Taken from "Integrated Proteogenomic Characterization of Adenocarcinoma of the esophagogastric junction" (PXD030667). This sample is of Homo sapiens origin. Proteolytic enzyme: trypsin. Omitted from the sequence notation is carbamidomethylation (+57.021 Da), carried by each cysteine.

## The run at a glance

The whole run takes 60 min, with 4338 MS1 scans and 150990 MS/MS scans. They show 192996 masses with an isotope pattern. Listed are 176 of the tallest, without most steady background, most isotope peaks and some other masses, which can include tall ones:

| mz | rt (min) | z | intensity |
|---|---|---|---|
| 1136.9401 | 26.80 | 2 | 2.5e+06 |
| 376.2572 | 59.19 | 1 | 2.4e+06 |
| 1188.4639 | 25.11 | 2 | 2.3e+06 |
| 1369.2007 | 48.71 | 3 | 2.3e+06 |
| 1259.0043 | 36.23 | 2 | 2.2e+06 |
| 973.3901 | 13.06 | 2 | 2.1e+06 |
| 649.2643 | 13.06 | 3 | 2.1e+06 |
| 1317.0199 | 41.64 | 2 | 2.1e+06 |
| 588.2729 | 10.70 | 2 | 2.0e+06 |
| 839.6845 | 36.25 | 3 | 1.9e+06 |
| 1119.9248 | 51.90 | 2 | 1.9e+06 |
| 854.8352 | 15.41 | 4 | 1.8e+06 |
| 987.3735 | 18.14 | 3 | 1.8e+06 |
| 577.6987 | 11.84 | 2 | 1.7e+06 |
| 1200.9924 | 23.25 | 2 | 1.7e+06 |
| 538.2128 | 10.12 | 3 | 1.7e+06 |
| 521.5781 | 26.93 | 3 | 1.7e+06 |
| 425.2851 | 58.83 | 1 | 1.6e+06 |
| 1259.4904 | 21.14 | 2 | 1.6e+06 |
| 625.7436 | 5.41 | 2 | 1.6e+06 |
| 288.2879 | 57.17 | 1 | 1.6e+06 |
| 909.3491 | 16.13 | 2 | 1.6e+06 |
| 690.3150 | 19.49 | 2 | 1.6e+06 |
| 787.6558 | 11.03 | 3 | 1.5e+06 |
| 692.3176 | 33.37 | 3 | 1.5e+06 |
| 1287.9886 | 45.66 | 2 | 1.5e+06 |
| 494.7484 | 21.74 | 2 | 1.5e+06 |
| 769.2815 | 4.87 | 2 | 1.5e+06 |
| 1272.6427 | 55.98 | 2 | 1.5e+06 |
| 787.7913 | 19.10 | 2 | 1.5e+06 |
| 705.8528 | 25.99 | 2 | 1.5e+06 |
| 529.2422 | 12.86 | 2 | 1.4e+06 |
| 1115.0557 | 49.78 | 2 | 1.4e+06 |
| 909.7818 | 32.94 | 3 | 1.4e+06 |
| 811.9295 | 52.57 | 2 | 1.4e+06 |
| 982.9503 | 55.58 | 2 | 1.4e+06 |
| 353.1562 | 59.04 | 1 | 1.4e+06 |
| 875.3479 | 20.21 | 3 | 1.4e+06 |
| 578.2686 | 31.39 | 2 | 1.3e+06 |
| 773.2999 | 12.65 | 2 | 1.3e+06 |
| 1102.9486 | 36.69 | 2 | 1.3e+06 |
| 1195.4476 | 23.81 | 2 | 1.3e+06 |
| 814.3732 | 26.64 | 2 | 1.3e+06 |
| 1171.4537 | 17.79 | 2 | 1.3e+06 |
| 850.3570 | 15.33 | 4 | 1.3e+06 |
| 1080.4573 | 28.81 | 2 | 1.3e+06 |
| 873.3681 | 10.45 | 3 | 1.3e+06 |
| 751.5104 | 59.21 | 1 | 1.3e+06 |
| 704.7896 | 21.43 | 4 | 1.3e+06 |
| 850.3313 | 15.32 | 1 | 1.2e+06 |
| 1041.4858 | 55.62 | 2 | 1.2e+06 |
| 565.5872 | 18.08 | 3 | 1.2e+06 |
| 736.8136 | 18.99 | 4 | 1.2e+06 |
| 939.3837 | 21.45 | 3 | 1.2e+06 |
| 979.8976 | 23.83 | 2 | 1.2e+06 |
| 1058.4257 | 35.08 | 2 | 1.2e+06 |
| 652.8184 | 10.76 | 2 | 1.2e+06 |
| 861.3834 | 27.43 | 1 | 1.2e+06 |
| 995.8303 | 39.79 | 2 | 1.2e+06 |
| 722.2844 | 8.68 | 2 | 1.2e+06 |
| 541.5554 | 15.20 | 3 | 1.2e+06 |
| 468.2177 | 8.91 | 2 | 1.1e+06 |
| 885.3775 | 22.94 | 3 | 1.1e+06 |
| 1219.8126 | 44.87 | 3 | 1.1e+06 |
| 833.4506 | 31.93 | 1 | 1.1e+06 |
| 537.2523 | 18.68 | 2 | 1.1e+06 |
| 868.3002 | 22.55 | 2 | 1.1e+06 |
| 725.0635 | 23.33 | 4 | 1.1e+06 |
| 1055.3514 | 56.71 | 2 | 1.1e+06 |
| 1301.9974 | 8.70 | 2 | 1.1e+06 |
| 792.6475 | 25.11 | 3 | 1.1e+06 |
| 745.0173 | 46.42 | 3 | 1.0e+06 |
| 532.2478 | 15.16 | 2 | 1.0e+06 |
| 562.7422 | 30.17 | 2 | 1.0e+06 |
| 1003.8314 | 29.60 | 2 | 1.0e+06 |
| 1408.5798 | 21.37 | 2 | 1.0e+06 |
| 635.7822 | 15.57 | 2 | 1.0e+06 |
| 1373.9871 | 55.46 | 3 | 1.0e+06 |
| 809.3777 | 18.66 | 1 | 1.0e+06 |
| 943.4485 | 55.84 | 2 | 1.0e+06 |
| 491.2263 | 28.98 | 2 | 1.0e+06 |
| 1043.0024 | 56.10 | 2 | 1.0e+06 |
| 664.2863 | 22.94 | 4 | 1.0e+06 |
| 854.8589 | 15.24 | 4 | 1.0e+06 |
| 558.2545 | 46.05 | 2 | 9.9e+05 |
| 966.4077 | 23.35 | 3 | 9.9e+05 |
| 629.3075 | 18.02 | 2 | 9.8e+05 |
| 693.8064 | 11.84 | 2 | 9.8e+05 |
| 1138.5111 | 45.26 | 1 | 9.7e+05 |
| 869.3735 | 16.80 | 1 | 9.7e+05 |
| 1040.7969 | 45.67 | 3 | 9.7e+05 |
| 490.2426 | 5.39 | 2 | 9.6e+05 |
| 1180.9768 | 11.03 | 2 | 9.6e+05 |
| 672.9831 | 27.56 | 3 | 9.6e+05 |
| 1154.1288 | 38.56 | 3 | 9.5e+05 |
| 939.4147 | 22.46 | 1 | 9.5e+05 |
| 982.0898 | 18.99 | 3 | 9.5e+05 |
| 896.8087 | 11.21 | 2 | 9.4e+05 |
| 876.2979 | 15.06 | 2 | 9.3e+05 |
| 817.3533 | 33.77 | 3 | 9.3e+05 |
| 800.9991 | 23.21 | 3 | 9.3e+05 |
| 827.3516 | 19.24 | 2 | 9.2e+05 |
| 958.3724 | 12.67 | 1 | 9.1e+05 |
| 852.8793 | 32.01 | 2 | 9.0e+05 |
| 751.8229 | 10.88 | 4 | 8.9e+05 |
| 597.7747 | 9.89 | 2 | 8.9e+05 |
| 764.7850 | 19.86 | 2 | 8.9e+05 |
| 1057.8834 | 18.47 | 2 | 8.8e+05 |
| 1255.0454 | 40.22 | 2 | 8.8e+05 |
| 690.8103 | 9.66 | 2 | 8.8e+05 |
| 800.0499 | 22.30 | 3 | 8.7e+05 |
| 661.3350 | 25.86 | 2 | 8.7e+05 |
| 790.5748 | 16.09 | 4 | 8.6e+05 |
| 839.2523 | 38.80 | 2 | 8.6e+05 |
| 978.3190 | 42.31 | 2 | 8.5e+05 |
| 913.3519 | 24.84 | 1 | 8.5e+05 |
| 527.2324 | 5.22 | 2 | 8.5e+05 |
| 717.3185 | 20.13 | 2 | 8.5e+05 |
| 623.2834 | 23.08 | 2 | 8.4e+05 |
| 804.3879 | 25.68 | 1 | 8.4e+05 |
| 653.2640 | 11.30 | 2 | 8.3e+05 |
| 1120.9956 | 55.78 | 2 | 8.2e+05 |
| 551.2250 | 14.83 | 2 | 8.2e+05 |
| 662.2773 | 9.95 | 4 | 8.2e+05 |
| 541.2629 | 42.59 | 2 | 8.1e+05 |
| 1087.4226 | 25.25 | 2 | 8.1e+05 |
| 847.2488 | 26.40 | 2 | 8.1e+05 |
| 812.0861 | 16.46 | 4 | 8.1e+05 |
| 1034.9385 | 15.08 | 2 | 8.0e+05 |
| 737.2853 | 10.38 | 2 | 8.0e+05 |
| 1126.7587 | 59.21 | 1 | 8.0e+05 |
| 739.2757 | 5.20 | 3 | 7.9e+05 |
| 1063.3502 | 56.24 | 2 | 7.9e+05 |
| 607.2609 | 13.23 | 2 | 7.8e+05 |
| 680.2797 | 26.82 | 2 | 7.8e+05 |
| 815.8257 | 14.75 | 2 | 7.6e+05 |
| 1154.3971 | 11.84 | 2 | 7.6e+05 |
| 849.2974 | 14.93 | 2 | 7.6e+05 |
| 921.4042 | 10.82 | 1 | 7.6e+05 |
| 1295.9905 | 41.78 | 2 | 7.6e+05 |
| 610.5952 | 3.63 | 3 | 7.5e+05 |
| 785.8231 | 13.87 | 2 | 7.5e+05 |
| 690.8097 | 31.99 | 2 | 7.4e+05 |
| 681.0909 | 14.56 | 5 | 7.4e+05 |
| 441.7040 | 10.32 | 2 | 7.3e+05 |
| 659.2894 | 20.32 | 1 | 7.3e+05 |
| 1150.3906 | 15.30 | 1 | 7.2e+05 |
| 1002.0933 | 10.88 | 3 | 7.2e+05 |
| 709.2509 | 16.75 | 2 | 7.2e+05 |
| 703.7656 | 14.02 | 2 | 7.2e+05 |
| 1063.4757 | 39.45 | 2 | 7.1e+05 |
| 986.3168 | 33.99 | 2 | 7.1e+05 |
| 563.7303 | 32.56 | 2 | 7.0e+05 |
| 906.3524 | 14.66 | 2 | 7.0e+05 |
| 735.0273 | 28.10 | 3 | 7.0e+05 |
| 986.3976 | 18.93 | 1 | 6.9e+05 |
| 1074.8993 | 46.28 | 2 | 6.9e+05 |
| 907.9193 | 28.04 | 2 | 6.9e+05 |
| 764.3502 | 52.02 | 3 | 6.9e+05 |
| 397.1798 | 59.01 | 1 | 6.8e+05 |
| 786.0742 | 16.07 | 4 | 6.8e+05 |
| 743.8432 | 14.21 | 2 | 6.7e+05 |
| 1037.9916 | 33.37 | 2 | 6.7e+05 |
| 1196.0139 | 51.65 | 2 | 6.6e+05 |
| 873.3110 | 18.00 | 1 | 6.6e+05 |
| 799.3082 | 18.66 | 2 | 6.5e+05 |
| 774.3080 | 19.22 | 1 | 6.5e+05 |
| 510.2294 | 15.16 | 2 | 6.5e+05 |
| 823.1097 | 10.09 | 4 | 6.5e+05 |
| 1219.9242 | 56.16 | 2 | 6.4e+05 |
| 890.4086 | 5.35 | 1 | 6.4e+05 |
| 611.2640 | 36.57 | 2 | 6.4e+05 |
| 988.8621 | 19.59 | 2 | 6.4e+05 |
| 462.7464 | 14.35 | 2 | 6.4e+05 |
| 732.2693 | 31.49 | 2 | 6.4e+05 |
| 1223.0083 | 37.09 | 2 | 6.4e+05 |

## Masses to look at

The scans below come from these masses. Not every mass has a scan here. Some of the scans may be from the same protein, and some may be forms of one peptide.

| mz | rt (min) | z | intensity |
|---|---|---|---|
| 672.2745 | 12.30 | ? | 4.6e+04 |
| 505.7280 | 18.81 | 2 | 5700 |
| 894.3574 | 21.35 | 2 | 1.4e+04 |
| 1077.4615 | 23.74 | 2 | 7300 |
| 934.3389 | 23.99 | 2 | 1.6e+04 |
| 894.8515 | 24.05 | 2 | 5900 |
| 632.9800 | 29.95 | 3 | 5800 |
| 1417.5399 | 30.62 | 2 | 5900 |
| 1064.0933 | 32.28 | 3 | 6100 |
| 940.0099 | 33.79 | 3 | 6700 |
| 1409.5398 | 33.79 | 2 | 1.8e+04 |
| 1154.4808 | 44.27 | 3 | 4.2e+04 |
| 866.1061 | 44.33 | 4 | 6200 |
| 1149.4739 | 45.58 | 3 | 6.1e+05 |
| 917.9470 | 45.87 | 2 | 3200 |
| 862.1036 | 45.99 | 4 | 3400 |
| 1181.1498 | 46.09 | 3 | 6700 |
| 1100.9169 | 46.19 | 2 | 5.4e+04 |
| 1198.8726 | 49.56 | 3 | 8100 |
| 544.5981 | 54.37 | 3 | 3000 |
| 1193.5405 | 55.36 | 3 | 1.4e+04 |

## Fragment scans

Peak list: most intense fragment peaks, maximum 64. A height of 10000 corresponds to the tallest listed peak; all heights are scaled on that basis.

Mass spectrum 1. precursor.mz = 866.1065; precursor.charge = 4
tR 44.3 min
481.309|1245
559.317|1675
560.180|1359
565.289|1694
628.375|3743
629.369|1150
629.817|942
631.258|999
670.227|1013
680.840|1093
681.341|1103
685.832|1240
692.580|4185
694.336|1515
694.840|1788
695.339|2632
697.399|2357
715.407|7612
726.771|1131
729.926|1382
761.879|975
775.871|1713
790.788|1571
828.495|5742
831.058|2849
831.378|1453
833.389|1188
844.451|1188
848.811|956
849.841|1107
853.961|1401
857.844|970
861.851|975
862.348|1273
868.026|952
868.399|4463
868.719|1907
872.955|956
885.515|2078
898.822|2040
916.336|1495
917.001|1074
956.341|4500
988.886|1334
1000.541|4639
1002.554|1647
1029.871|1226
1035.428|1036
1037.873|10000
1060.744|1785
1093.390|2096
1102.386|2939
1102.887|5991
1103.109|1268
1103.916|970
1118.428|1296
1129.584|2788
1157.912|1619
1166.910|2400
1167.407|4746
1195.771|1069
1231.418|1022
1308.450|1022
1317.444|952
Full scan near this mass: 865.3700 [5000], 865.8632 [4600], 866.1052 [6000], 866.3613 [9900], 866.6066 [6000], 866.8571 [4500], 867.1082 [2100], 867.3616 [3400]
Possible peptides:
1) GVKPVFSIGDEEEYDTDEIDSSSM[Oxidation]S[Phospho]DDDRK (prob. 40%)
2) GVKPVFSIGDEEEYDTDEIDS[Phospho]SSM[Oxidation]SDDDRK (prob. 20%)
3) GVKPVFSIGDEEEYDTDEIDSS[Phospho]SM[Oxidation]SDDDRK (prob. 15%)
4) GVKPVFSIGDEEEYDTDEIDSSS[Phospho]M[Oxidation]SDDDRK (prob. 15%)
The peaks do not settle the modification site.
Source protein: TBC1 domain family member 23 (TBC1D23, Q9NUY8)
Explained peaks for the leading candidate:
790.79,y13++
898.82,y15++
956.34,y16++
1037.87,y17++
1102.39,y18++
1166.91,y19++
1231.42,y20++
1317.44,y22++
916.34,y23+++
481.31,b5
628.38,b6
715.41,b7
828.50,b8
885.52,b9
1000.54,b10
1129.58,b11
565.29,b11++
629.82,b12++
694.34,b13++
775.87,b14++
833.39,b15++
631.26,y5-NH3
560.18,y9-NH3++
849.84,y15-H3PO4++
988.89,y17-H3PO4++
1093.39,y18-H2O++
1157.91,y19-H2O++
1308.45,y22-H2O++
697.40,b7-H2O
685.83,b13-NH3++
861.85,p-NH3++++
694.84,b13++ isotope
695.34,b13++ 2nd isotope
1102.89,y18++ isotope
1167.41,y19++ isotope

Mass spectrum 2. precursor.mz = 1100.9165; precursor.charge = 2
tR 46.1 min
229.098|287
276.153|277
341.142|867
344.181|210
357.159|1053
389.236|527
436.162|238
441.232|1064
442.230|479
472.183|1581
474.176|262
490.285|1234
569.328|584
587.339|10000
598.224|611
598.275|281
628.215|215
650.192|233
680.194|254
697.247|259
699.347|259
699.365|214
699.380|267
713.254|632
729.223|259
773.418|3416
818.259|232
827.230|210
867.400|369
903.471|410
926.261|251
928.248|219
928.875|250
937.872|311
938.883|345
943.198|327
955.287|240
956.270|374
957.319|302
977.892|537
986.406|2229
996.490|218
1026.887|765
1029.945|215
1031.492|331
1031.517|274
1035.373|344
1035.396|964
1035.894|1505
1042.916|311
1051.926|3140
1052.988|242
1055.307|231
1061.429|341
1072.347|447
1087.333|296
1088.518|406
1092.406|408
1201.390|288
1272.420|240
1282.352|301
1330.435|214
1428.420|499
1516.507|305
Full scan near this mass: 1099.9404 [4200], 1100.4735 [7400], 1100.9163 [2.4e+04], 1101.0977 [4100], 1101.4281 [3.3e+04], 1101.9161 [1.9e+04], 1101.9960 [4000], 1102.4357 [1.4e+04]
Possible peptides:
1) MPQDGS[Phospho]DDEDEEWPTLEK (prob. 99%)
Source protein: Bystin (BYSL, Q13895)
Explained peaks:
276.15,y2
389.24,y3
490.29,y4
587.34,y5
773.42,y6
1031.49,y8
1035.40,y17++
229.10,b2
357.16,b3
472.18,b4
926.26,b8
1055.31,b9
1428.42,b12
569.33,y5-H2O
937.87,y16-H3PO4++
986.41,y17-H3PO4++
1026.89,y17-NH3++
598.22,b6-H3PO4
713.25,b7-H3PO4
957.32,b9-H3PO4
1072.35,b10-H3PO4
1201.39,b11-H3PO4
1282.35,b11-NH3
1330.44,b12-H3PO4
1516.51,b13-H3PO4
1051.93,p-H3PO4++
1092.41,p-NH3++
341.14,int. PQD
344.18,int. TLE
441.23,int. PTLE
680.19,int. PQDGS[Phospho]D
1035.89,y17++ isotope

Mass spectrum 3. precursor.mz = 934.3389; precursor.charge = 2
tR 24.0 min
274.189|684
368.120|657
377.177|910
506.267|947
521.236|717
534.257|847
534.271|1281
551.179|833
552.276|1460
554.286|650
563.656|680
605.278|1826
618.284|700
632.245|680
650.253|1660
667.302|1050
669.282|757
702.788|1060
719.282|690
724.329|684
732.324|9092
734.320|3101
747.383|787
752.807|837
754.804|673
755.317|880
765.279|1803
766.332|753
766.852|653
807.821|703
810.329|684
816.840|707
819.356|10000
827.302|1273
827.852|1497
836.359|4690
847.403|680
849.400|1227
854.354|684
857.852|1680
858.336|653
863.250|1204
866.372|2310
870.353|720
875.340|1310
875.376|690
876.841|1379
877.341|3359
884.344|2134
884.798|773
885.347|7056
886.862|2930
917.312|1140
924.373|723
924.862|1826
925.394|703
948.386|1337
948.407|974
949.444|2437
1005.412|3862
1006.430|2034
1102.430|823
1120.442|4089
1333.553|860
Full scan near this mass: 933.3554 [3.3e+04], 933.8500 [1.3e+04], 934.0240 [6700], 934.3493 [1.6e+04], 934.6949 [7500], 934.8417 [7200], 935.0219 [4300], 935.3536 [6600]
Possible peptides:
1) SS[Phospho]INS[Phospho]VDGESPNGSSDR (prob. 50%)
2) S[Phospho]SINS[Phospho]VDGESPNGSSDR (prob. 35%)
3) S[Phospho]S[Phospho]INSVDGESPNGSSDR (prob. 10%)
The peaks do not settle the modification site.
Source protein: TBC1 domain family member 23 (TBC1D23, Q9NUY8)
Explained peaks for the leading candidate:
377.18,y3
521.24,y5
732.32,y7
819.36,y8
948.41,y9
1005.41,y10
1120.44,y11
368.12,b3
863.25,b7
1102.43,y11-H2O
551.18,b5-H3PO4
650.25,b6-H3PO4
765.28,b7-H3PO4
885.35,p-H3PO4++

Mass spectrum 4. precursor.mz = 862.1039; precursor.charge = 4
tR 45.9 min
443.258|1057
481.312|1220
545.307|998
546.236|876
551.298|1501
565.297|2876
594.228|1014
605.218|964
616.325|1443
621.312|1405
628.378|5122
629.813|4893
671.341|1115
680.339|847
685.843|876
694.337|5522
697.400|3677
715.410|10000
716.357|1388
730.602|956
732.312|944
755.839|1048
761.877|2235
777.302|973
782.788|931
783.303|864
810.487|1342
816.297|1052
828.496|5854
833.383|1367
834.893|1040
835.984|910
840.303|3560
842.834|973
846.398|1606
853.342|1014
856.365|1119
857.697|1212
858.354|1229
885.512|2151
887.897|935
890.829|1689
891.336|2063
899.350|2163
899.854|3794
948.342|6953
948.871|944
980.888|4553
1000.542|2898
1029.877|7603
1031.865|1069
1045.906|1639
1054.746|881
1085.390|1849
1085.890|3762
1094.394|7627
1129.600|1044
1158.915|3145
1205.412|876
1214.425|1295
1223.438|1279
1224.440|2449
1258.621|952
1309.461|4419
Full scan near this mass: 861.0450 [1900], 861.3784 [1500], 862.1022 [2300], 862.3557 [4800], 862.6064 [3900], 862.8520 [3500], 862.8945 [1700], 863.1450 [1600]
Possible peptides:
1) GVKPVFSIGDEEEYDTDEIDS[Phospho]SSMSDDDRK (prob. 25%)
2) GVKPVFSIGDEEEYDTDEIDSSSMS[Phospho]DDDRK (prob. 25%)
3) GVKPVFSIGDEEEYDTDEIDSS[Phospho]SMSDDDRK (prob. 20%)
4) GVKPVFSIGDEEEYDTDEIDSSS[Phospho]MSDDDRK (prob. 15%)
The peaks do not settle the modification site.
Source protein: TBC1 domain family member 23 (TBC1D23, Q9NUY8)
Explained peaks for the leading candidate:
782.79,y13++
840.30,y14++
890.83,y15++
594.23,y15+++
948.34,y16++
1029.88,y17++
1094.39,y18++
1158.92,y19++
1223.44,y20++
1309.46,y22++
481.31,b5
628.38,b6
715.41,b7
828.50,b8
885.51,b9
443.26,b9++
1000.54,b10
565.30,b11++
1258.62,b12
629.81,b12++
694.34,b13++
833.38,b15++
899.35,y16-H3PO4++
980.89,y17-H3PO4++
1085.39,y18-H2O++
1085.89,y18-NH3++
1214.43,y20-H2O++
697.40,b7-H2O
810.49,b8-H2O
621.31,b12-NH3++
891.34,y15++ isotope
899.85,y16-H3PO4++ isotope

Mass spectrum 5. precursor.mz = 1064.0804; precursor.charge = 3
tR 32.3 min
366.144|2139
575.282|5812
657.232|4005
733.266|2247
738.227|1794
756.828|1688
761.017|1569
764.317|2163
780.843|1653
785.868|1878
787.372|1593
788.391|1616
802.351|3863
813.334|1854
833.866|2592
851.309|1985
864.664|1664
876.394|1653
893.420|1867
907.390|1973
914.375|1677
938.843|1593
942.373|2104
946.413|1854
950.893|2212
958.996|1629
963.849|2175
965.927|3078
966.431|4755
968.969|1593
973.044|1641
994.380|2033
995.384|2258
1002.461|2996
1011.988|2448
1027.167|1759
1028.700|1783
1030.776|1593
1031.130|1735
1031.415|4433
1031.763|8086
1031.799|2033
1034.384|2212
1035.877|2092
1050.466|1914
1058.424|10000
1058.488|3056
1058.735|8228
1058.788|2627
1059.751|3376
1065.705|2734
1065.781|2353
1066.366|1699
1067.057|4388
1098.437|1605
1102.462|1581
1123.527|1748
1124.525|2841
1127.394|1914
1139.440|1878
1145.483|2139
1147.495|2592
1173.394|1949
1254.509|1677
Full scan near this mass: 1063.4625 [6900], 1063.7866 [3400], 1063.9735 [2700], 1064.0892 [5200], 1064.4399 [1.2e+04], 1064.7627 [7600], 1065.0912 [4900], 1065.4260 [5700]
Possible peptides:
1) LCGACGNFDGDQTNDWHDS[Phospho]QEKPAMEK (prob. 55%)
Source protein: IgGFc-binding protein (FCGBP, Q9Y6R7), if the peptide is right
Explained peaks:
575.28,y5
1098.44,y18++
973.04,y25+++
733.27,b7
995.38,b9
1034.38,b10-H2O
1031.42,p-H3PO4+++
1058.42,p-NH3+++

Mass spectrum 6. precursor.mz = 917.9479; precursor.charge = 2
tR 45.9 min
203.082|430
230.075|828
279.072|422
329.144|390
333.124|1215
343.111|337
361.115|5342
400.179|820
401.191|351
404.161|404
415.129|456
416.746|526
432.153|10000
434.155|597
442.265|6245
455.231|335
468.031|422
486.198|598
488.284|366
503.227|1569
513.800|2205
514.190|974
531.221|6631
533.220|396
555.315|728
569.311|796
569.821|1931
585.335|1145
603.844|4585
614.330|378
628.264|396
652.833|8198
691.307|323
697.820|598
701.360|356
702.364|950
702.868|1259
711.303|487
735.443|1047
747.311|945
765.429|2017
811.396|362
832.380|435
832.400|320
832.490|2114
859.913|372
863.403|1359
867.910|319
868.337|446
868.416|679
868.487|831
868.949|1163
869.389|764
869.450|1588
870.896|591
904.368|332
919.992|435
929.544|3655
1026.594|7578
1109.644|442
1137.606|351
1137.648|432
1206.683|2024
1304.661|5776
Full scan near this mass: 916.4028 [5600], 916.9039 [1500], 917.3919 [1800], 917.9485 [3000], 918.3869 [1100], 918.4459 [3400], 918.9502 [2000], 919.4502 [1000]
Possible peptides:
1) NDMAVPT[Phospho]PPPPPVPPTK (prob. 99%)
Source protein: Mediator of RNA polymerase II transcription subunit 15 (MED15, Q96RN5)
Explained peaks:
442.27,y4
735.44,y7
832.49,y8
416.75,y8++
929.54,y9
1026.59,y10
513.80,y10++
1304.66,y12
652.83,y12++
702.36,y13++
230.08,b2
361.12,b3
432.15,b4
531.22,b5
628.26,b6
1109.64,y11-H3PO4
555.32,y11-H3PO4++
1206.68,y12-H3PO4
603.84,y12-H3PO4++
343.11,b3-H2O
415.13,b4-NH3
514.19,b5-NH3
711.30,b7-H3PO4
333.12,a3
404.16,a4
503.23,a5
868.95,p-H3PO4++
203.08,int. MA
279.07,int. PT[Phospho]
488.28,int. PPPPV
585.34,int. PPPPPV
702.87,y13++ isotope
869.45,p-H3PO4++ isotope

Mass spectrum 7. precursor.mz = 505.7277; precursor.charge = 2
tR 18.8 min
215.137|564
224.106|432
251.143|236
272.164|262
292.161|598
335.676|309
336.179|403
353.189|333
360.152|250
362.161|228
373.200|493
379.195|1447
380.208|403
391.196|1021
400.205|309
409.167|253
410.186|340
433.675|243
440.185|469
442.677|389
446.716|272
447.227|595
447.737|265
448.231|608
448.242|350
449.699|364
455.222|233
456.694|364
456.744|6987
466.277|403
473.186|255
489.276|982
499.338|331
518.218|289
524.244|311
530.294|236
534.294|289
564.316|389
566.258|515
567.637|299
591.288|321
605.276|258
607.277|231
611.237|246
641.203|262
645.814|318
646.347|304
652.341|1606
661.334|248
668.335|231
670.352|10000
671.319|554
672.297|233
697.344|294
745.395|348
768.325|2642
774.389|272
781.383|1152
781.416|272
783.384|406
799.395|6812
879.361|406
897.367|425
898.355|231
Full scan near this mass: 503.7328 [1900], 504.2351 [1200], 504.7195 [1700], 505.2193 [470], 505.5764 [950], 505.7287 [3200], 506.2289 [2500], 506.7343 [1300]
Possible peptides:
1) LEYKYS[Phospho]K (prob. 85%)
Source protein: Endosome/lysosome-associated apoptosis and autophagy regulator 1 (ELAPOR1, Q6UXG2) (or a close relative)
Explained peaks:
605.28,y4
768.33,y5
897.37,y6
534.29,b4
697.34,b5
379.20,y3-H3PO4
670.35,y5-H3PO4
335.68,y5-H3PO4++
799.40,y6-H3PO4
879.36,y6-H2O
400.21,y6-H3PO4++
440.19,y6-H2O++
215.14,a2
456.74,p-H3PO4++
292.16,int. YK
455.22,int. YKY

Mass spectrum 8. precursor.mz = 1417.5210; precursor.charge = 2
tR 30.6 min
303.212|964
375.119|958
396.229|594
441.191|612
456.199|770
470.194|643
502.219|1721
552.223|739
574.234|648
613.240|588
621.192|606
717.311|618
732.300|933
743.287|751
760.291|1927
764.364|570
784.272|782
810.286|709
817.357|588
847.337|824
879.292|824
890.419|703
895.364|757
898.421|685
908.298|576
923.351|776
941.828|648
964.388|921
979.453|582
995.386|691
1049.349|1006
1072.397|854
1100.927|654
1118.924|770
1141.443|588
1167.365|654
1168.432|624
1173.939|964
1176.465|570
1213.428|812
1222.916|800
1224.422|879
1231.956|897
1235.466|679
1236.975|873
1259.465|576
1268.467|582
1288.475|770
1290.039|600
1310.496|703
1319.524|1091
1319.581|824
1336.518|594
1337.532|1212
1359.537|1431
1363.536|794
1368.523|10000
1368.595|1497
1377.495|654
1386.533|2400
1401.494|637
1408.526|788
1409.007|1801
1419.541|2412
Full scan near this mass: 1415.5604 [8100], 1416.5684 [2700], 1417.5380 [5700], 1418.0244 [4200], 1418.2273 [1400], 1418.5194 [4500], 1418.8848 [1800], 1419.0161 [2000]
Possible peptides:
1) SIGDEEEYDTDEIDSSSM[Oxidation]S[Phospho]DDDRK (prob. 70%)
2) SIGDEEEYDTDEIDSSS[Phospho]M[Oxidation]SDDDRK (prob. 10%)
The peaks do not settle the modification site.
Source protein: TBC1 domain family member 23 (TBC1D23, Q9NUY8), if the peptide is right
Explained peaks for the leading candidate:
303.21,y2
1049.35,y8
760.29,b7
923.35,b8
717.31,y6-H3PO4
1222.92,y20-NH3++
1268.47,y22-H3PO4++
613.24,b6-H2O
732.30,a7
895.36,a8
1368.52,p-H3PO4++

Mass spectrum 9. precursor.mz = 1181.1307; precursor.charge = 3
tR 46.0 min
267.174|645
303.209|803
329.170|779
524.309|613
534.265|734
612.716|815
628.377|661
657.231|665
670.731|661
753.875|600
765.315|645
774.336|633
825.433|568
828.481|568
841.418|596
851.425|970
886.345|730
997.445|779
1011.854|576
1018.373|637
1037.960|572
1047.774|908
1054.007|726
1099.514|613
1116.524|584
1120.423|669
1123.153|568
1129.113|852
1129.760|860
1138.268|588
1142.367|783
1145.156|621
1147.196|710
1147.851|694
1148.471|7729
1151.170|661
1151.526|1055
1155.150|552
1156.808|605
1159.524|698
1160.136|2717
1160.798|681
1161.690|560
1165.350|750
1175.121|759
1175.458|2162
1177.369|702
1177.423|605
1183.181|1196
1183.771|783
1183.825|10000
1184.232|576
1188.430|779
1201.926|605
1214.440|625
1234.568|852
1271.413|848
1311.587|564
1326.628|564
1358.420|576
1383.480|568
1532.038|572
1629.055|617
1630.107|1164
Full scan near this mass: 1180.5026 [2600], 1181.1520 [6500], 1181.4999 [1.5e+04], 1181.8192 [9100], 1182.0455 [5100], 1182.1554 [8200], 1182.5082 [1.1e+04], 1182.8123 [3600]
Possible peptides:
1) GVKPVFSIGDEEEYDTDEIDS[Phospho]S[Phospho]SM[Oxidation]SDDDRK (prob. 10%)
2) GVKPVFSIGDEEEYDTDEIDS[Phospho]SSM[Oxidation]S[Phospho]DDDRK (prob. 10%)
3) GVKPVFSIGDEEEYDTDEIDS[Phospho]SS[Phospho]M[Oxidation]SDDDRK (prob. 5%)
4) GVKPVFSIGDEEEYDTDEIDSS[Phospho]SM[Oxidation]S[Phospho]DDDRK (prob. 5%)
The peaks do not settle the modification site.
Source protein: TBC1 domain family member 23 (TBC1D23, Q9NUY8), if the peptide is right
Explained peaks for the leading candidate:
303.21,y2
1142.37,y18++
1271.41,y20++
628.38,b6
997.45,b18-NH3++
1148.47,p-H3PO4+++
1175.12,p-H2O+++
1175.46,p-NH3+++

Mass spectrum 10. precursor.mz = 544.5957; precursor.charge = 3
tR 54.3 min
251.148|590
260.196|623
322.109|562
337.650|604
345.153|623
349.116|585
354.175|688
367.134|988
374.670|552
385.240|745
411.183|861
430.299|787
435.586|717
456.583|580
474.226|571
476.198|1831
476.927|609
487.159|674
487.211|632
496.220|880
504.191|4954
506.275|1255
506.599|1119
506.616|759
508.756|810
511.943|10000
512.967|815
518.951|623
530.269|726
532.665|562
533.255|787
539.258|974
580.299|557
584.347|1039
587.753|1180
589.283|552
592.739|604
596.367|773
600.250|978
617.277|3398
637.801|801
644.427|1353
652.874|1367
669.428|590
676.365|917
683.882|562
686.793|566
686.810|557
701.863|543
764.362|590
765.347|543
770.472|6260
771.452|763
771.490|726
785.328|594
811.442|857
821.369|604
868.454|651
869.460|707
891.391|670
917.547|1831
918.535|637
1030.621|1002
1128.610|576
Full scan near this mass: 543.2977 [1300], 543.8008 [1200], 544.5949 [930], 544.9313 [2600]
Possible peptides:
1) DNHHLFGS[Phospho]TLLGIK (prob. 90%)
2) DNHHLFGST[Phospho]LLGIK (prob. 5%)
The peaks do not settle the modification site.
Source protein: TBC1 domain family member 23 (TBC1D23, Q9NUY8)
Explained peaks for the leading candidate:
260.20,y2
430.30,y4
644.43,y6
811.44,y7
868.45,y8
1128.61,y10
701.86,y12++
367.13,b3
504.19,b4
617.28,b5
764.36,b6
821.37,b7
411.18,b7++
686.81,b12++
770.47,y8-H3PO4
917.55,y9-H3PO4
1030.62,y10-H3PO4
584.35,y11-H3PO4++
652.87,y12-H3PO4++
600.25,b5-NH3
496.22,b9-H3PO4++
592.74,b10-H2O++
476.20,a4
589.28,a5
511.94,p-H3PO4+++
251.15,int. HL
385.24,int. TLLG
869.46,y8 isotope

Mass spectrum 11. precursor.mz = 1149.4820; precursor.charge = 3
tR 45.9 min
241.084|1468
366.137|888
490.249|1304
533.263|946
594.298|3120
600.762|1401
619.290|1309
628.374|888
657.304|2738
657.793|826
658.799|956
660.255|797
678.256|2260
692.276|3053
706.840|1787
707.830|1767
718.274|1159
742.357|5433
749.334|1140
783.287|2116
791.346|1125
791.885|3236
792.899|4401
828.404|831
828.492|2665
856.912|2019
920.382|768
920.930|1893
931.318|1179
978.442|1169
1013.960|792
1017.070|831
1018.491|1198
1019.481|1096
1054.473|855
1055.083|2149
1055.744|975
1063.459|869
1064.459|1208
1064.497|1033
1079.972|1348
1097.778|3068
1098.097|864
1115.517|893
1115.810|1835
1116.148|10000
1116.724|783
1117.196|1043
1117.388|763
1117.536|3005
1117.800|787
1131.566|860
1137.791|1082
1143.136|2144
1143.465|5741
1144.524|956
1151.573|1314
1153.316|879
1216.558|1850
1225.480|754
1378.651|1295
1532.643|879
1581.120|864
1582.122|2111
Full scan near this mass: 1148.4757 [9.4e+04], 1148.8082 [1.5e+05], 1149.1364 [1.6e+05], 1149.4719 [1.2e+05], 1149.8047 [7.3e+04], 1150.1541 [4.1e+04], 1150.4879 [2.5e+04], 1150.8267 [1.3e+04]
Possible peptides:
1) GVKPVFSIGDEEEYDTDEIDS[Phospho]SSMSDDDRK picked at isotope +1 (prob. 10%)
2) GVKPVFSIGDEEEYDTDEIDSSSMS[Phospho]DDDRK picked at isotope +1 (prob. 10%)
3) GVKPVFSIGDEEEYDTDEIDSS[Phospho]SMSDDDRK picked at isotope +1 (prob. 10%)
4) GVKPVFSIGDEEEYDTDEIDSSS[Phospho]MSDDDRK picked at isotope +1 (prob. 10%)
The peaks do not settle the modification site.
Source protein: TBC1 domain family member 23 (TBC1D23, Q9NUY8), if the peptide is right
Explained peaks for the leading candidate:
533.26,y4
718.27,y12++
1581.12,y27++
628.37,b6
828.49,b8
1143.14,p-H2O+++
1143.47,p-NH3+++

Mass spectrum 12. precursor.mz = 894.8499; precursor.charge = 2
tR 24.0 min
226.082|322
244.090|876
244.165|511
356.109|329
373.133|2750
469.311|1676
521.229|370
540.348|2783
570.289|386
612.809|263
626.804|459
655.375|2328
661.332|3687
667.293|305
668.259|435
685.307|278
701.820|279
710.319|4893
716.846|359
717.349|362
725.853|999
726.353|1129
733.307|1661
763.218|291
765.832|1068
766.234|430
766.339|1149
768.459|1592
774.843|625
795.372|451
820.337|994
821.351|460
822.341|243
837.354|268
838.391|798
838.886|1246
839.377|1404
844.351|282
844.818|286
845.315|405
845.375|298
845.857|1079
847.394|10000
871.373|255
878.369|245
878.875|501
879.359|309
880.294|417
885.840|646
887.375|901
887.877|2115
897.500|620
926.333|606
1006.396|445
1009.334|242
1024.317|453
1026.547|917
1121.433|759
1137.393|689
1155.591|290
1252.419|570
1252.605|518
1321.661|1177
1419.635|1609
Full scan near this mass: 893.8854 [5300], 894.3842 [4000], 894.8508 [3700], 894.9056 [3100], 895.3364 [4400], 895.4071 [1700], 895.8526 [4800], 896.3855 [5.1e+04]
Possible peptides:
1) SSINS[Phospho]VDGESPN[Deamidated]GSSDR (prob. 75%)
Source protein: TBC1 domain family member 23 (TBC1D23, Q9NUY8), if the peptide is right
Explained peaks:
521.23,y5
733.31,y7
820.34,y8
1006.40,y10
1121.43,y11
668.26,b6
570.29,b6-H3PO4
685.31,b7-H3PO4
871.37,b9-H3PO4
845.86,p-H3PO4++
885.84,p-H2O++

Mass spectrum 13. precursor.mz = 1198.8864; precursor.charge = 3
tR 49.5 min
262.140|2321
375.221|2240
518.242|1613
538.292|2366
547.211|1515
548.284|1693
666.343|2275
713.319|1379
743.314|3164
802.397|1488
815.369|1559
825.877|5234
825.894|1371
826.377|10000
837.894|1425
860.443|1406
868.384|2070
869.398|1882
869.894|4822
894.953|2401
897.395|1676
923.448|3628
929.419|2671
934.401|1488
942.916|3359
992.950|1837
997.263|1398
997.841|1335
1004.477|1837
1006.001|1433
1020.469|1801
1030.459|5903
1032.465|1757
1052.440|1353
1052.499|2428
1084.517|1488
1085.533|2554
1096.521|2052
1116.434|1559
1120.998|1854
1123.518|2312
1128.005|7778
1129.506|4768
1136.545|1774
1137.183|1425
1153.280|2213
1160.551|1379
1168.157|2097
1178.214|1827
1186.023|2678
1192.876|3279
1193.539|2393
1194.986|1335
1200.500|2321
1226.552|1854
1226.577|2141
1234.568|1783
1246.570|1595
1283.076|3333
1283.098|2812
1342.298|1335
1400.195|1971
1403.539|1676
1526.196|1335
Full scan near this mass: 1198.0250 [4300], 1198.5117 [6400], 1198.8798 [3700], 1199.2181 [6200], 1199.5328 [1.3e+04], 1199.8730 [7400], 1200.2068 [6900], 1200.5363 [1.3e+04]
Possible peptides:
1) SVPS[Phospho]PGPLNTPVNPSSVM[Oxidation]SPAGSSQAEEQQYLDK (prob. 80%)
2) S[Phospho]VPSPGPLNTPVNPSSVM[Oxidation]SPAGSSQAEEQQYLDK (prob. 15%)
The peaks do not settle the modification site.
Source protein: Mediator of RNA polymerase II transcription subunit 15 (MED15, Q96RN5)
Explained peaks for the leading candidate:
262.14,y2
375.22,y3
538.29,y4
666.34,y5
923.45,y7
1052.50,y8
1123.52,y9
713.32,y12++
825.88,y15++
869.40,y16++
942.92,y17++
1128.01,y21++
1234.57,y23++
1283.10,y24++
815.37,b8
929.42,b9
1030.46,b10
1226.58,b12
518.24,y8-NH3++
934.40,y17-NH3++
1192.88,p-H2O+++
826.38,y15++ isotope

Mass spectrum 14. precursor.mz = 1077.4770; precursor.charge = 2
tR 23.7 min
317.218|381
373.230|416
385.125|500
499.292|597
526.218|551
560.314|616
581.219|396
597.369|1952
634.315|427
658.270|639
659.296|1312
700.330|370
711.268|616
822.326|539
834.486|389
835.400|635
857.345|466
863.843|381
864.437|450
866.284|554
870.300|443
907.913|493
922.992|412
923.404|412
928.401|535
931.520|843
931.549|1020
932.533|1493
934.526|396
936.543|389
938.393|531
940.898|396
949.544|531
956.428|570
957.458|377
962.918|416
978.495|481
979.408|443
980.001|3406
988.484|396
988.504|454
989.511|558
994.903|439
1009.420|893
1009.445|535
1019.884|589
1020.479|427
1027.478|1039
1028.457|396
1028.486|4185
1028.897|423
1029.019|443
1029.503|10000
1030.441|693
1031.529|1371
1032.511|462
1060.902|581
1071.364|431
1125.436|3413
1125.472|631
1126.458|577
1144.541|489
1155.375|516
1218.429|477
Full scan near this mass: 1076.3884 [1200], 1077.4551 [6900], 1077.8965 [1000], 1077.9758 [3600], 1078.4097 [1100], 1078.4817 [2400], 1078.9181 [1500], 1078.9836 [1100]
Possible peptides:
1) KQS[Phospho]TEGDALDPPAS[Phospho]PKPAGK (prob. 60%)
2) KQST[Phospho]EGDALDPPAS[Phospho]PKPAGK (prob. 25%)
The peaks do not settle the modification site.
Source protein: AT-rich interactive domain-containing protein 5A (ARID5A, Q03989)
Explained peaks for the leading candidate:
597.37,y6
835.40,y8
1029.50,y10
1144.54,y11
711.27,b6
1125.44,b10
834.49,y9-H3PO4
931.52,y10-H3PO4
1028.49,p-H3PO4++

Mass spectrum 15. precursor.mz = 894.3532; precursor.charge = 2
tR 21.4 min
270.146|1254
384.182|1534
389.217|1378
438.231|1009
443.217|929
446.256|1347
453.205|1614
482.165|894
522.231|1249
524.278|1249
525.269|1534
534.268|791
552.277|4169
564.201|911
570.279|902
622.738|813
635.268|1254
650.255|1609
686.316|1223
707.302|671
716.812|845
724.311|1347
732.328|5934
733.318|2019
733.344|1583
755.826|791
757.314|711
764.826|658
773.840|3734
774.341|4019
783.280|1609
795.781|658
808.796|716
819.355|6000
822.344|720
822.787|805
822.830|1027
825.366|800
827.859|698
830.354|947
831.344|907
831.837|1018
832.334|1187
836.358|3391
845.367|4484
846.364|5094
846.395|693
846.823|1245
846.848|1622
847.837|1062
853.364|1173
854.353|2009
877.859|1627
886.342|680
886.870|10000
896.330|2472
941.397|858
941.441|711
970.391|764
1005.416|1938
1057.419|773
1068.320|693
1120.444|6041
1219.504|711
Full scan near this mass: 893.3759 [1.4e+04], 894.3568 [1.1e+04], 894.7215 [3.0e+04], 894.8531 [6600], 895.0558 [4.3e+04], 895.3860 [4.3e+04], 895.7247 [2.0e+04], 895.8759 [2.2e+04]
Possible peptides:
1) SS[Phospho]INSVDGESPNGSSDR (prob. 50%)
2) S[Phospho]SINSVDGESPNGSSDR (prob. 45%)
3) SSINS[Phospho]VDGESPNGSSDR (prob. 5%)
The peaks do not settle the modification site.
Source protein: TBC1 domain family member 23 (TBC1D23, Q9NUY8)
Explained peaks for the leading candidate:
635.27,y6
732.33,y7
819.36,y8
1005.42,y10
1120.44,y11
1219.50,y12
482.17,b4
783.28,b7
270.15,b3-H3PO4
384.18,b4-H3PO4
570.28,b6-H3PO4
650.26,b6-H2O
845.37,p-H3PO4++

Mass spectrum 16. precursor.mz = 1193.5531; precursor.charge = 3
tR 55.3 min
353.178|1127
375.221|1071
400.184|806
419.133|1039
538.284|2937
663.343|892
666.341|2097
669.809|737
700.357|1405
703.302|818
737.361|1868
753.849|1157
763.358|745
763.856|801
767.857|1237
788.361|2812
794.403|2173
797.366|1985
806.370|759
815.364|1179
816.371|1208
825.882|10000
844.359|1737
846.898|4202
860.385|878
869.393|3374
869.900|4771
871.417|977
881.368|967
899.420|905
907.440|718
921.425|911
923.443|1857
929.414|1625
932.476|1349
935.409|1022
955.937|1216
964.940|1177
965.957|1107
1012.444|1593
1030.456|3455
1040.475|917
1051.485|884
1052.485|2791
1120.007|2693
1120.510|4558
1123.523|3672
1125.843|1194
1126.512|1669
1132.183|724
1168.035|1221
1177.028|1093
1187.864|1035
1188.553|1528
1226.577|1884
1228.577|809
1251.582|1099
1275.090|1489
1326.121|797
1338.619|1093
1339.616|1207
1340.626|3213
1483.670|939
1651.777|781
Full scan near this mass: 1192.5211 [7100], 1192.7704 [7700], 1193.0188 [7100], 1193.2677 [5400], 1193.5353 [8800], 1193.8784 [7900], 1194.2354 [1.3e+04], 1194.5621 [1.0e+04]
Possible peptides:
1) SVPS[Phospho]PGPLNTPVNPSSVMSPAGSSQAEEQQYLDK (prob. 85%)
2) S[Phospho]VPSPGPLNTPVNPSSVMSPAGSSQAEEQQYLDK (prob. 10%)
The peaks do not settle the modification site.
Source protein: Mediator of RNA polymerase II transcription subunit 15 (MED15, Q96RN5)
Explained peaks for the leading candidate:
375.22,y3
538.28,y4
666.34,y5
794.40,y6
923.44,y7
1052.49,y8
1123.52,y9
1251.58,y10
1338.62,y11
669.81,y11++
825.88,y15++
869.39,y16++
1120.01,y21++
1177.03,y22++
1275.09,y24++
815.36,b8
929.41,b9
1030.46,b10
1226.58,b12
1340.63,b13
860.39,y16-H2O++
1168.04,y22-H2O++
353.18,b4-H3PO4
932.48,b10-H3PO4
1012.44,b10-H2O
1187.86,p-NH3+++
400.18,int. PAGSS
419.13,int. PS[Phospho]PG
816.37,b8 isotope
869.90,y16++ isotope
1120.51,y21++ isotope
1339.62,y11 isotope

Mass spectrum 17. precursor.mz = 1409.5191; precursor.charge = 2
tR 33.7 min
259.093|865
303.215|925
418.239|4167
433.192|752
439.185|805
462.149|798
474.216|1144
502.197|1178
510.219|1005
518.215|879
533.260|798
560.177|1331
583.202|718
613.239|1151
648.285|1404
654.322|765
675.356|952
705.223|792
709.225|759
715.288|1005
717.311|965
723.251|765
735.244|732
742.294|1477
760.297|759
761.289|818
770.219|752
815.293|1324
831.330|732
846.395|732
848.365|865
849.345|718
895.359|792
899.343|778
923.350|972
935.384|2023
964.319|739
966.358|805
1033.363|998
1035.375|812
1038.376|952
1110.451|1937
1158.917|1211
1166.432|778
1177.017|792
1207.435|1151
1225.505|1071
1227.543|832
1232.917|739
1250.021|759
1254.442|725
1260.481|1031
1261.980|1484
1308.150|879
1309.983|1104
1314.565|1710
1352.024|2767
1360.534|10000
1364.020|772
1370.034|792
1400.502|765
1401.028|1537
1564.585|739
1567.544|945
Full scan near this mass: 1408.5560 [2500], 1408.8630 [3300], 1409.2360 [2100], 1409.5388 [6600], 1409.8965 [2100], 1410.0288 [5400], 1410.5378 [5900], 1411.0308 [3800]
Possible peptides:
1) SIGDEEEYDTDEIDSSSMS[Phospho]DDDRK (prob. 98%)
Source protein: TBC1 domain family member 23 (TBC1D23, Q9NUY8)
Explained peaks:
303.22,y2
418.24,y3
533.26,y4
648.29,y5
815.29,y6
1033.36,y8
1207.44,y10
1564.59,y13
1158.92,y19++
760.30,b7
923.35,b8
1038.38,b9
1254.44,b11
717.31,y6-H3PO4
848.37,y7-H3PO4
935.38,y8-H3PO4
899.34,y16-H3PO4++
1260.48,y22-H3PO4++
613.24,b6-H2O
742.29,b7-H2O
895.36,a8
1360.53,p-H3PO4++
1400.50,p-H2O++
1401.03,p-NH3++
259.09,int. EE

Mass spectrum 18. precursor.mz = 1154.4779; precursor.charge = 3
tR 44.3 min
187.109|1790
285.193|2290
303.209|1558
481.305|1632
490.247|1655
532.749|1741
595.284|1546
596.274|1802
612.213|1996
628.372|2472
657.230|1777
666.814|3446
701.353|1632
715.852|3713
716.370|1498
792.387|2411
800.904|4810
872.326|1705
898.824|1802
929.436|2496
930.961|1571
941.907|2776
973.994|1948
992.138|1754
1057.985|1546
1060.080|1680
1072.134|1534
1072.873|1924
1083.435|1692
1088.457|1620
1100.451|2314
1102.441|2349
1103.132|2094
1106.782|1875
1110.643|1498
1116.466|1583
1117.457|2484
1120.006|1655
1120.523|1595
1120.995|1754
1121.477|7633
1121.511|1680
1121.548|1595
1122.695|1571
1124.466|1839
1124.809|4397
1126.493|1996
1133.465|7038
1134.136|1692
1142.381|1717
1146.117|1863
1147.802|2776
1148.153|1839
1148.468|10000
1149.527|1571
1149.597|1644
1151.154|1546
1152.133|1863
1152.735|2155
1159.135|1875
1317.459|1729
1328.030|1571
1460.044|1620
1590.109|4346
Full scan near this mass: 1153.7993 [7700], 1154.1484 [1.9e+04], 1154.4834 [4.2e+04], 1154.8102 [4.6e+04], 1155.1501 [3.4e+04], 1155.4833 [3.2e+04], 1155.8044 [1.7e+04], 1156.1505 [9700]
Possible peptides:
1) GVKPVFSIGDEEEYDTDEIDSSSM[Oxidation]S[Phospho]DDDRK (prob. 15%)
2) GVKPVFSIGDEEEYDTDEIDS[Phospho]SSM[Oxidation]SDDDRK (prob. 15%)
3) GVKPVFSIGDEEEYDTDEIDSSS[Phospho]M[Oxidation]SDDDRK (prob. 10%)
4) GVKPVFSIGDEEEYDTDEIDSS[Phospho]SM[Oxidation]SDDDRK (prob. 10%)
The peaks do not settle the modification site.
Source protein: TBC1 domain family member 23 (TBC1D23, Q9NUY8), if the peptide is right
Explained peaks for the leading candidate:
303.21,y2
612.21,y10++
898.82,y15++
1317.46,y22++
1102.44,y28+++
285.19,b3
481.31,b5
628.37,b6
1120.01,b20++
1148.47,p-H2O+++

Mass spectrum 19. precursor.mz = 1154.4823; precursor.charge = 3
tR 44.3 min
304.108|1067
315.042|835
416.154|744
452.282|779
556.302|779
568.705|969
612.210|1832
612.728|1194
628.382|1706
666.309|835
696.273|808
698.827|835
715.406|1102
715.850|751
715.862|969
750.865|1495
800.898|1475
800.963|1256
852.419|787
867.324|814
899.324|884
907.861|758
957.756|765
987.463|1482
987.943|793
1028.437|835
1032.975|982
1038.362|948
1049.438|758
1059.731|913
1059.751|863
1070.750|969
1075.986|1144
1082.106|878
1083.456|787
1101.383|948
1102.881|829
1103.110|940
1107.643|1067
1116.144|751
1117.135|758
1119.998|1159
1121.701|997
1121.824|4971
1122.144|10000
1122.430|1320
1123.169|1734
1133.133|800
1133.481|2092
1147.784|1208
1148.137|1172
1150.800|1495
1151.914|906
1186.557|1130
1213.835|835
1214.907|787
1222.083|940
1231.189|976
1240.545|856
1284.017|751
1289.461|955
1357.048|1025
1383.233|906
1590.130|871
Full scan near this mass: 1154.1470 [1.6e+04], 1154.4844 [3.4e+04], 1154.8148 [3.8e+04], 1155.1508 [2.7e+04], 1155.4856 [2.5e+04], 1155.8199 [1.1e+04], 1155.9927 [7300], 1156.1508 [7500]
Possible peptides:
1) GVKPVFSIGDEEEYDTDEIDSSSM[Oxidation]S[Phospho]DDDRK (prob. 20%)
2) GVKPVFSIGDEEEYDTDEIDSSS[Phospho]M[Oxidation]SDDDRK (prob. 15%)
3) GVKPVFSIGDEEEYDTDEIDSS[Phospho]SM[Oxidation]SDDDRK (prob. 15%)
4) GVKPVFSIGDEEEYDTDEIDS[Phospho]SSM[Oxidation]SDDDRK (prob. 10%)
The peaks do not settle the modification site.
Source protein: TBC1 domain family member 23 (TBC1D23, Q9NUY8), if the peptide is right
Explained peaks for the leading candidate:
568.71,y9++
612.21,y10++
1059.75,y27+++
628.38,b6
715.41,b7
1120.00,b20++
556.30,b11-H2O++
1121.82,p-H3PO4+++
1133.13,p-CH4SO+++

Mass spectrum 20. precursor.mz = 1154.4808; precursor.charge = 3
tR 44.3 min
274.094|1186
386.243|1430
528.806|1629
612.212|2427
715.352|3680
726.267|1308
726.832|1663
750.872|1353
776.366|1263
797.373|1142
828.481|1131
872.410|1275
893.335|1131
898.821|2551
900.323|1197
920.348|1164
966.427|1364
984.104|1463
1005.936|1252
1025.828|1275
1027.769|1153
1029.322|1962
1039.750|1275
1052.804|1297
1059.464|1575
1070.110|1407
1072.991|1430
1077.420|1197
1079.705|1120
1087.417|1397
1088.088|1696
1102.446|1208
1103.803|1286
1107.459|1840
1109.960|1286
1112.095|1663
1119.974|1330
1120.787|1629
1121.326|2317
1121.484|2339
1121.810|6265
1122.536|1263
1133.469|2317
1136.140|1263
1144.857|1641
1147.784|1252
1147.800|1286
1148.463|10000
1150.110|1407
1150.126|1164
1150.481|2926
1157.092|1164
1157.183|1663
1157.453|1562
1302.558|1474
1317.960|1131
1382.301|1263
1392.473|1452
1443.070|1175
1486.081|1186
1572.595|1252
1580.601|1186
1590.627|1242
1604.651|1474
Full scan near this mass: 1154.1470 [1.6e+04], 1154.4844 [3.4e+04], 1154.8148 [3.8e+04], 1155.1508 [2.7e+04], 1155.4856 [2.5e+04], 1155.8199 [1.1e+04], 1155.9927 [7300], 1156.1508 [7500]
Possible peptides:
1) GVKPVFSIGDEEEYDTDEIDS[Phospho]SSM[Oxidation]SDDDRK (prob. 15%)
2) GVKPVFSIGDEEEYDTDEIDSSSM[Oxidation]S[Phospho]DDDRK (prob. 15%)
3) GVKPVFSIGDEEEYDTDEIDSS[Phospho]SM[Oxidation]SDDDRK (prob. 15%)
4) GVKPVFSIGDEEEYDTDEIDSSS[Phospho]M[Oxidation]SDDDRK (prob. 10%)
The peaks do not settle the modification site.
Source protein: TBC1 domain family member 23 (TBC1D23, Q9NUY8), if the peptide is right
Explained peaks for the leading candidate:
612.21,y10++
726.27,y12++
898.82,y15++
828.48,b8
1005.94,b18++
1580.60,y27-NH3++
1121.81,p-H3PO4+++
1148.46,p-H2O+++

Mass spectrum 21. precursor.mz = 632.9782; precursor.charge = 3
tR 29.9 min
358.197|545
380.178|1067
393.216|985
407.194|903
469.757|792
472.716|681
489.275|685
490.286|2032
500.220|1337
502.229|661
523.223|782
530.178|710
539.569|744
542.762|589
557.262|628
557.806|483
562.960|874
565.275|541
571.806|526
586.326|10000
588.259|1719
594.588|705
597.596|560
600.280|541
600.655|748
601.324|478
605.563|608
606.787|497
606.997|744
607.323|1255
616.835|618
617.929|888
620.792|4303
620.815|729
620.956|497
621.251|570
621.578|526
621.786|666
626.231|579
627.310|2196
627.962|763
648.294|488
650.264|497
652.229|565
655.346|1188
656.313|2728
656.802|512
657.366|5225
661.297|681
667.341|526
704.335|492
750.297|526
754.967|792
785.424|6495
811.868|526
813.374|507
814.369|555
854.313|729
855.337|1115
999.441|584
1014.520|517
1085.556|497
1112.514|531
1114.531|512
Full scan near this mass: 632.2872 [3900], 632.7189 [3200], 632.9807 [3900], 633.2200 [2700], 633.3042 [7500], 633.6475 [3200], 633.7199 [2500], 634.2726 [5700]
Possible peptides:
1) HRLT[Phospho]PQEGLQAPGGSLR (prob. 90%)
Source protein: AT-rich interactive domain-containing protein 5A (ARID5A, Q03989)
Explained peaks:
489.28,y5
586.33,y6
657.37,y7
785.42,y8
393.22,y8++
655.35,y13++
588.26,b4
813.37,b6
407.19,b6++
999.44,b8
500.22,b8++
1112.51,b9
620.79,b10++
656.31,b11++
469.76,y10-NH3++
490.29,b4-H3PO4
358.20,b6-H3PO4++
571.81,b10-H3PO4++
607.32,b11-H3PO4++
627.31,p-NH3+++

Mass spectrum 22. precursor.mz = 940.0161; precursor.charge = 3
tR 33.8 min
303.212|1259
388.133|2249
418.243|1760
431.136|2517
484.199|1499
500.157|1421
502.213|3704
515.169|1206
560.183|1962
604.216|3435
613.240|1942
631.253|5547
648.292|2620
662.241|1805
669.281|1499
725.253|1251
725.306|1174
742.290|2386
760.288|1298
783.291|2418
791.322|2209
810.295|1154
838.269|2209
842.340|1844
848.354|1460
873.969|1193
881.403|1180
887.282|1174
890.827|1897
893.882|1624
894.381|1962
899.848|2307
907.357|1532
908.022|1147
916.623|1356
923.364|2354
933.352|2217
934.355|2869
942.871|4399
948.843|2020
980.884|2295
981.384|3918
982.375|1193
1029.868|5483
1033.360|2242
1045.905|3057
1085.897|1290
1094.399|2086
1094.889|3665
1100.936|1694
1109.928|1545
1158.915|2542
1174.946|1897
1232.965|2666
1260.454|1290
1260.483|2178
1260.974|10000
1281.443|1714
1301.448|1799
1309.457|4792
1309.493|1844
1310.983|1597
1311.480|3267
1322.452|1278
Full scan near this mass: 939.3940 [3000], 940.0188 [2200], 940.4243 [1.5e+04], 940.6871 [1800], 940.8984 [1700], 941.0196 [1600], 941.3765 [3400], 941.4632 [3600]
Same neutral mass as scan 17, at another charge and at about the same time. Recurring here: that scan's b7, b8, y2, y3, y5, y8 and y19++.
Possible peptides:
1) SIGDEEEYDTDEIDSSSMS[Phospho]DDDRK (prob. 85%)
2) SIGDEEEYDTDEIDSSS[Phospho]MSDDDRK (prob. 10%)
The peaks do not settle the modification site.
Source protein: TBC1 domain family member 23 (TBC1D23, Q9NUY8)
Explained peaks for the leading candidate:
303.21,y2
418.24,y3
648.29,y5
1033.36,y8
604.22,y10++
1322.45,y11
890.83,y15++
1029.87,y17++
1094.40,y18++
1158.92,y19++
1309.46,y22++
502.21,b5
631.25,b6
760.29,b7
923.36,b8
848.35,y7-H3PO4
669.28,y12-H3PO4++
791.32,y14-H3PO4++
980.88,y17-H3PO4++
1109.93,y19-H3PO4++
1260.48,y22-H3PO4++
484.20,b5-H2O
613.24,b6-H2O
742.29,b7-H2O
907.36,p-H3PO4+++
388.13,int. EEE
431.14,int. GDEE
981.38,y17-H3PO4++ isotope

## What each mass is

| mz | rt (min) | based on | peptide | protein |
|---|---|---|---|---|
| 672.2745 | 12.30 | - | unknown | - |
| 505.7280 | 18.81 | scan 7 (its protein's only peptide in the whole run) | LEYKYS[Phospho]K | ELAPOR1 (or a close relative) (rests on one peptide) |
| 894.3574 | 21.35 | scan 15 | SS[Phospho]INSVDGESPNGSSDR (site uncertain) | TBC1D23 |
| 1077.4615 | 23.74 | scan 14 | KQS[Phospho]TEGDALDPPAS[Phospho]PKPAGK (site uncertain) | ARID5A |
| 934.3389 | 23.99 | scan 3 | SS[Phospho]INS[Phospho]VDGESPNGSSDR (site uncertain) | TBC1D23 |
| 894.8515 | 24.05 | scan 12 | SSINS[Phospho]VDGESPN[Deamidated]GSSDR (uncertain) | TBC1D23, if the peptide is right |
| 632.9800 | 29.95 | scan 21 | HRLT[Phospho]PQEGLQAPGGSLR | ARID5A |
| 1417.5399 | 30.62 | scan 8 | SIGDEEEYDTDEIDSSSM[Oxidation]S[Phospho]DDDRK (uncertain) | TBC1D23, if the peptide is right |
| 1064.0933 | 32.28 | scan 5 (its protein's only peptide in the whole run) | LCGACGNFDGDQTNDWHDS[Phospho]QEKPAMEK (uncertain) | FCGBP, if the peptide is right (rests on one peptide) |
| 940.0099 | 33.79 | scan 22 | SIGDEEEYDTDEIDSSSMS[Phospho]DDDRK (site uncertain) | TBC1D23 |
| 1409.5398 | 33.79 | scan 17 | SIGDEEEYDTDEIDSSSMS[Phospho]DDDRK | TBC1D23 |
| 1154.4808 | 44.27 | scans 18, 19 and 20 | GVKPVFSIGDEEEYDTDEIDSSSM[Oxidation]S[Phospho]DDDRK (only a guess) | TBC1D23, if the peptide is right |
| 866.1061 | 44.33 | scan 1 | GVKPVFSIGDEEEYDTDEIDSSSM[Oxidation]S[Phospho]DDDRK (site uncertain) | TBC1D23 |
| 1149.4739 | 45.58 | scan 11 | GVKPVFSIGDEEEYDTDEIDS[Phospho]SSMSDDDRK picked at isotope +1 (only a guess) | TBC1D23, if the peptide is right |
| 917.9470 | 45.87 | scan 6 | NDMAVPT[Phospho]PPPPPVPPTK | MED15 |
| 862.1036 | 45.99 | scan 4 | GVKPVFSIGDEEEYDTDEIDS[Phospho]SSMSDDDRK (site uncertain) | TBC1D23 |
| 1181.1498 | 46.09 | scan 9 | GVKPVFSIGDEEEYDTDEIDS[Phospho]S[Phospho]SM[Oxidation]SDDDRK (only a guess) | TBC1D23, if the peptide is right |
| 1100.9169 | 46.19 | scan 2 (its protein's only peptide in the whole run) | MPQDGS[Phospho]DDEDEEWPTLEK | BYSL (rests on one peptide) |
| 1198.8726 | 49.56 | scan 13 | SVPS[Phospho]PGPLNTPVNPSSVM[Oxidation]SPAGSSQAEEQQYLDK (site uncertain) | MED15 |
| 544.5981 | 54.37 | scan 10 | DNHHLFGS[Phospho]TLLGIK (site uncertain) | TBC1D23 |
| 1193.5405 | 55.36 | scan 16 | SVPS[Phospho]PGPLNTPVNPSSVMSPAGSSQAEEQQYLDK (site uncertain) | MED15 |

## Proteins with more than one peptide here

- Scans 1, 3, 4, 10, 15, 17 and 22: 4 peptides of TBC1 domain family member 23 (TBC1D23, Q9NUY8). These scans cover residues 293-306, 465-481 and 547-576 of its 699 residues. Scans 8, 9, 11, 12, 18, 19 and 20 may belong here too.
- Scans 6, 13 and 16: 2 peptides of Mediator of RNA polymerase II transcription subunit 15 (MED15, Q96RN5). These scans cover residues 502-535 and 597-613 of its 788 residues.
- Scans 14 and 21: 2 peptides of AT-rich interactive domain-containing protein 5A (ARID5A, Q03989). These scans cover residues 10-29 and 310-326 of its 594 residues.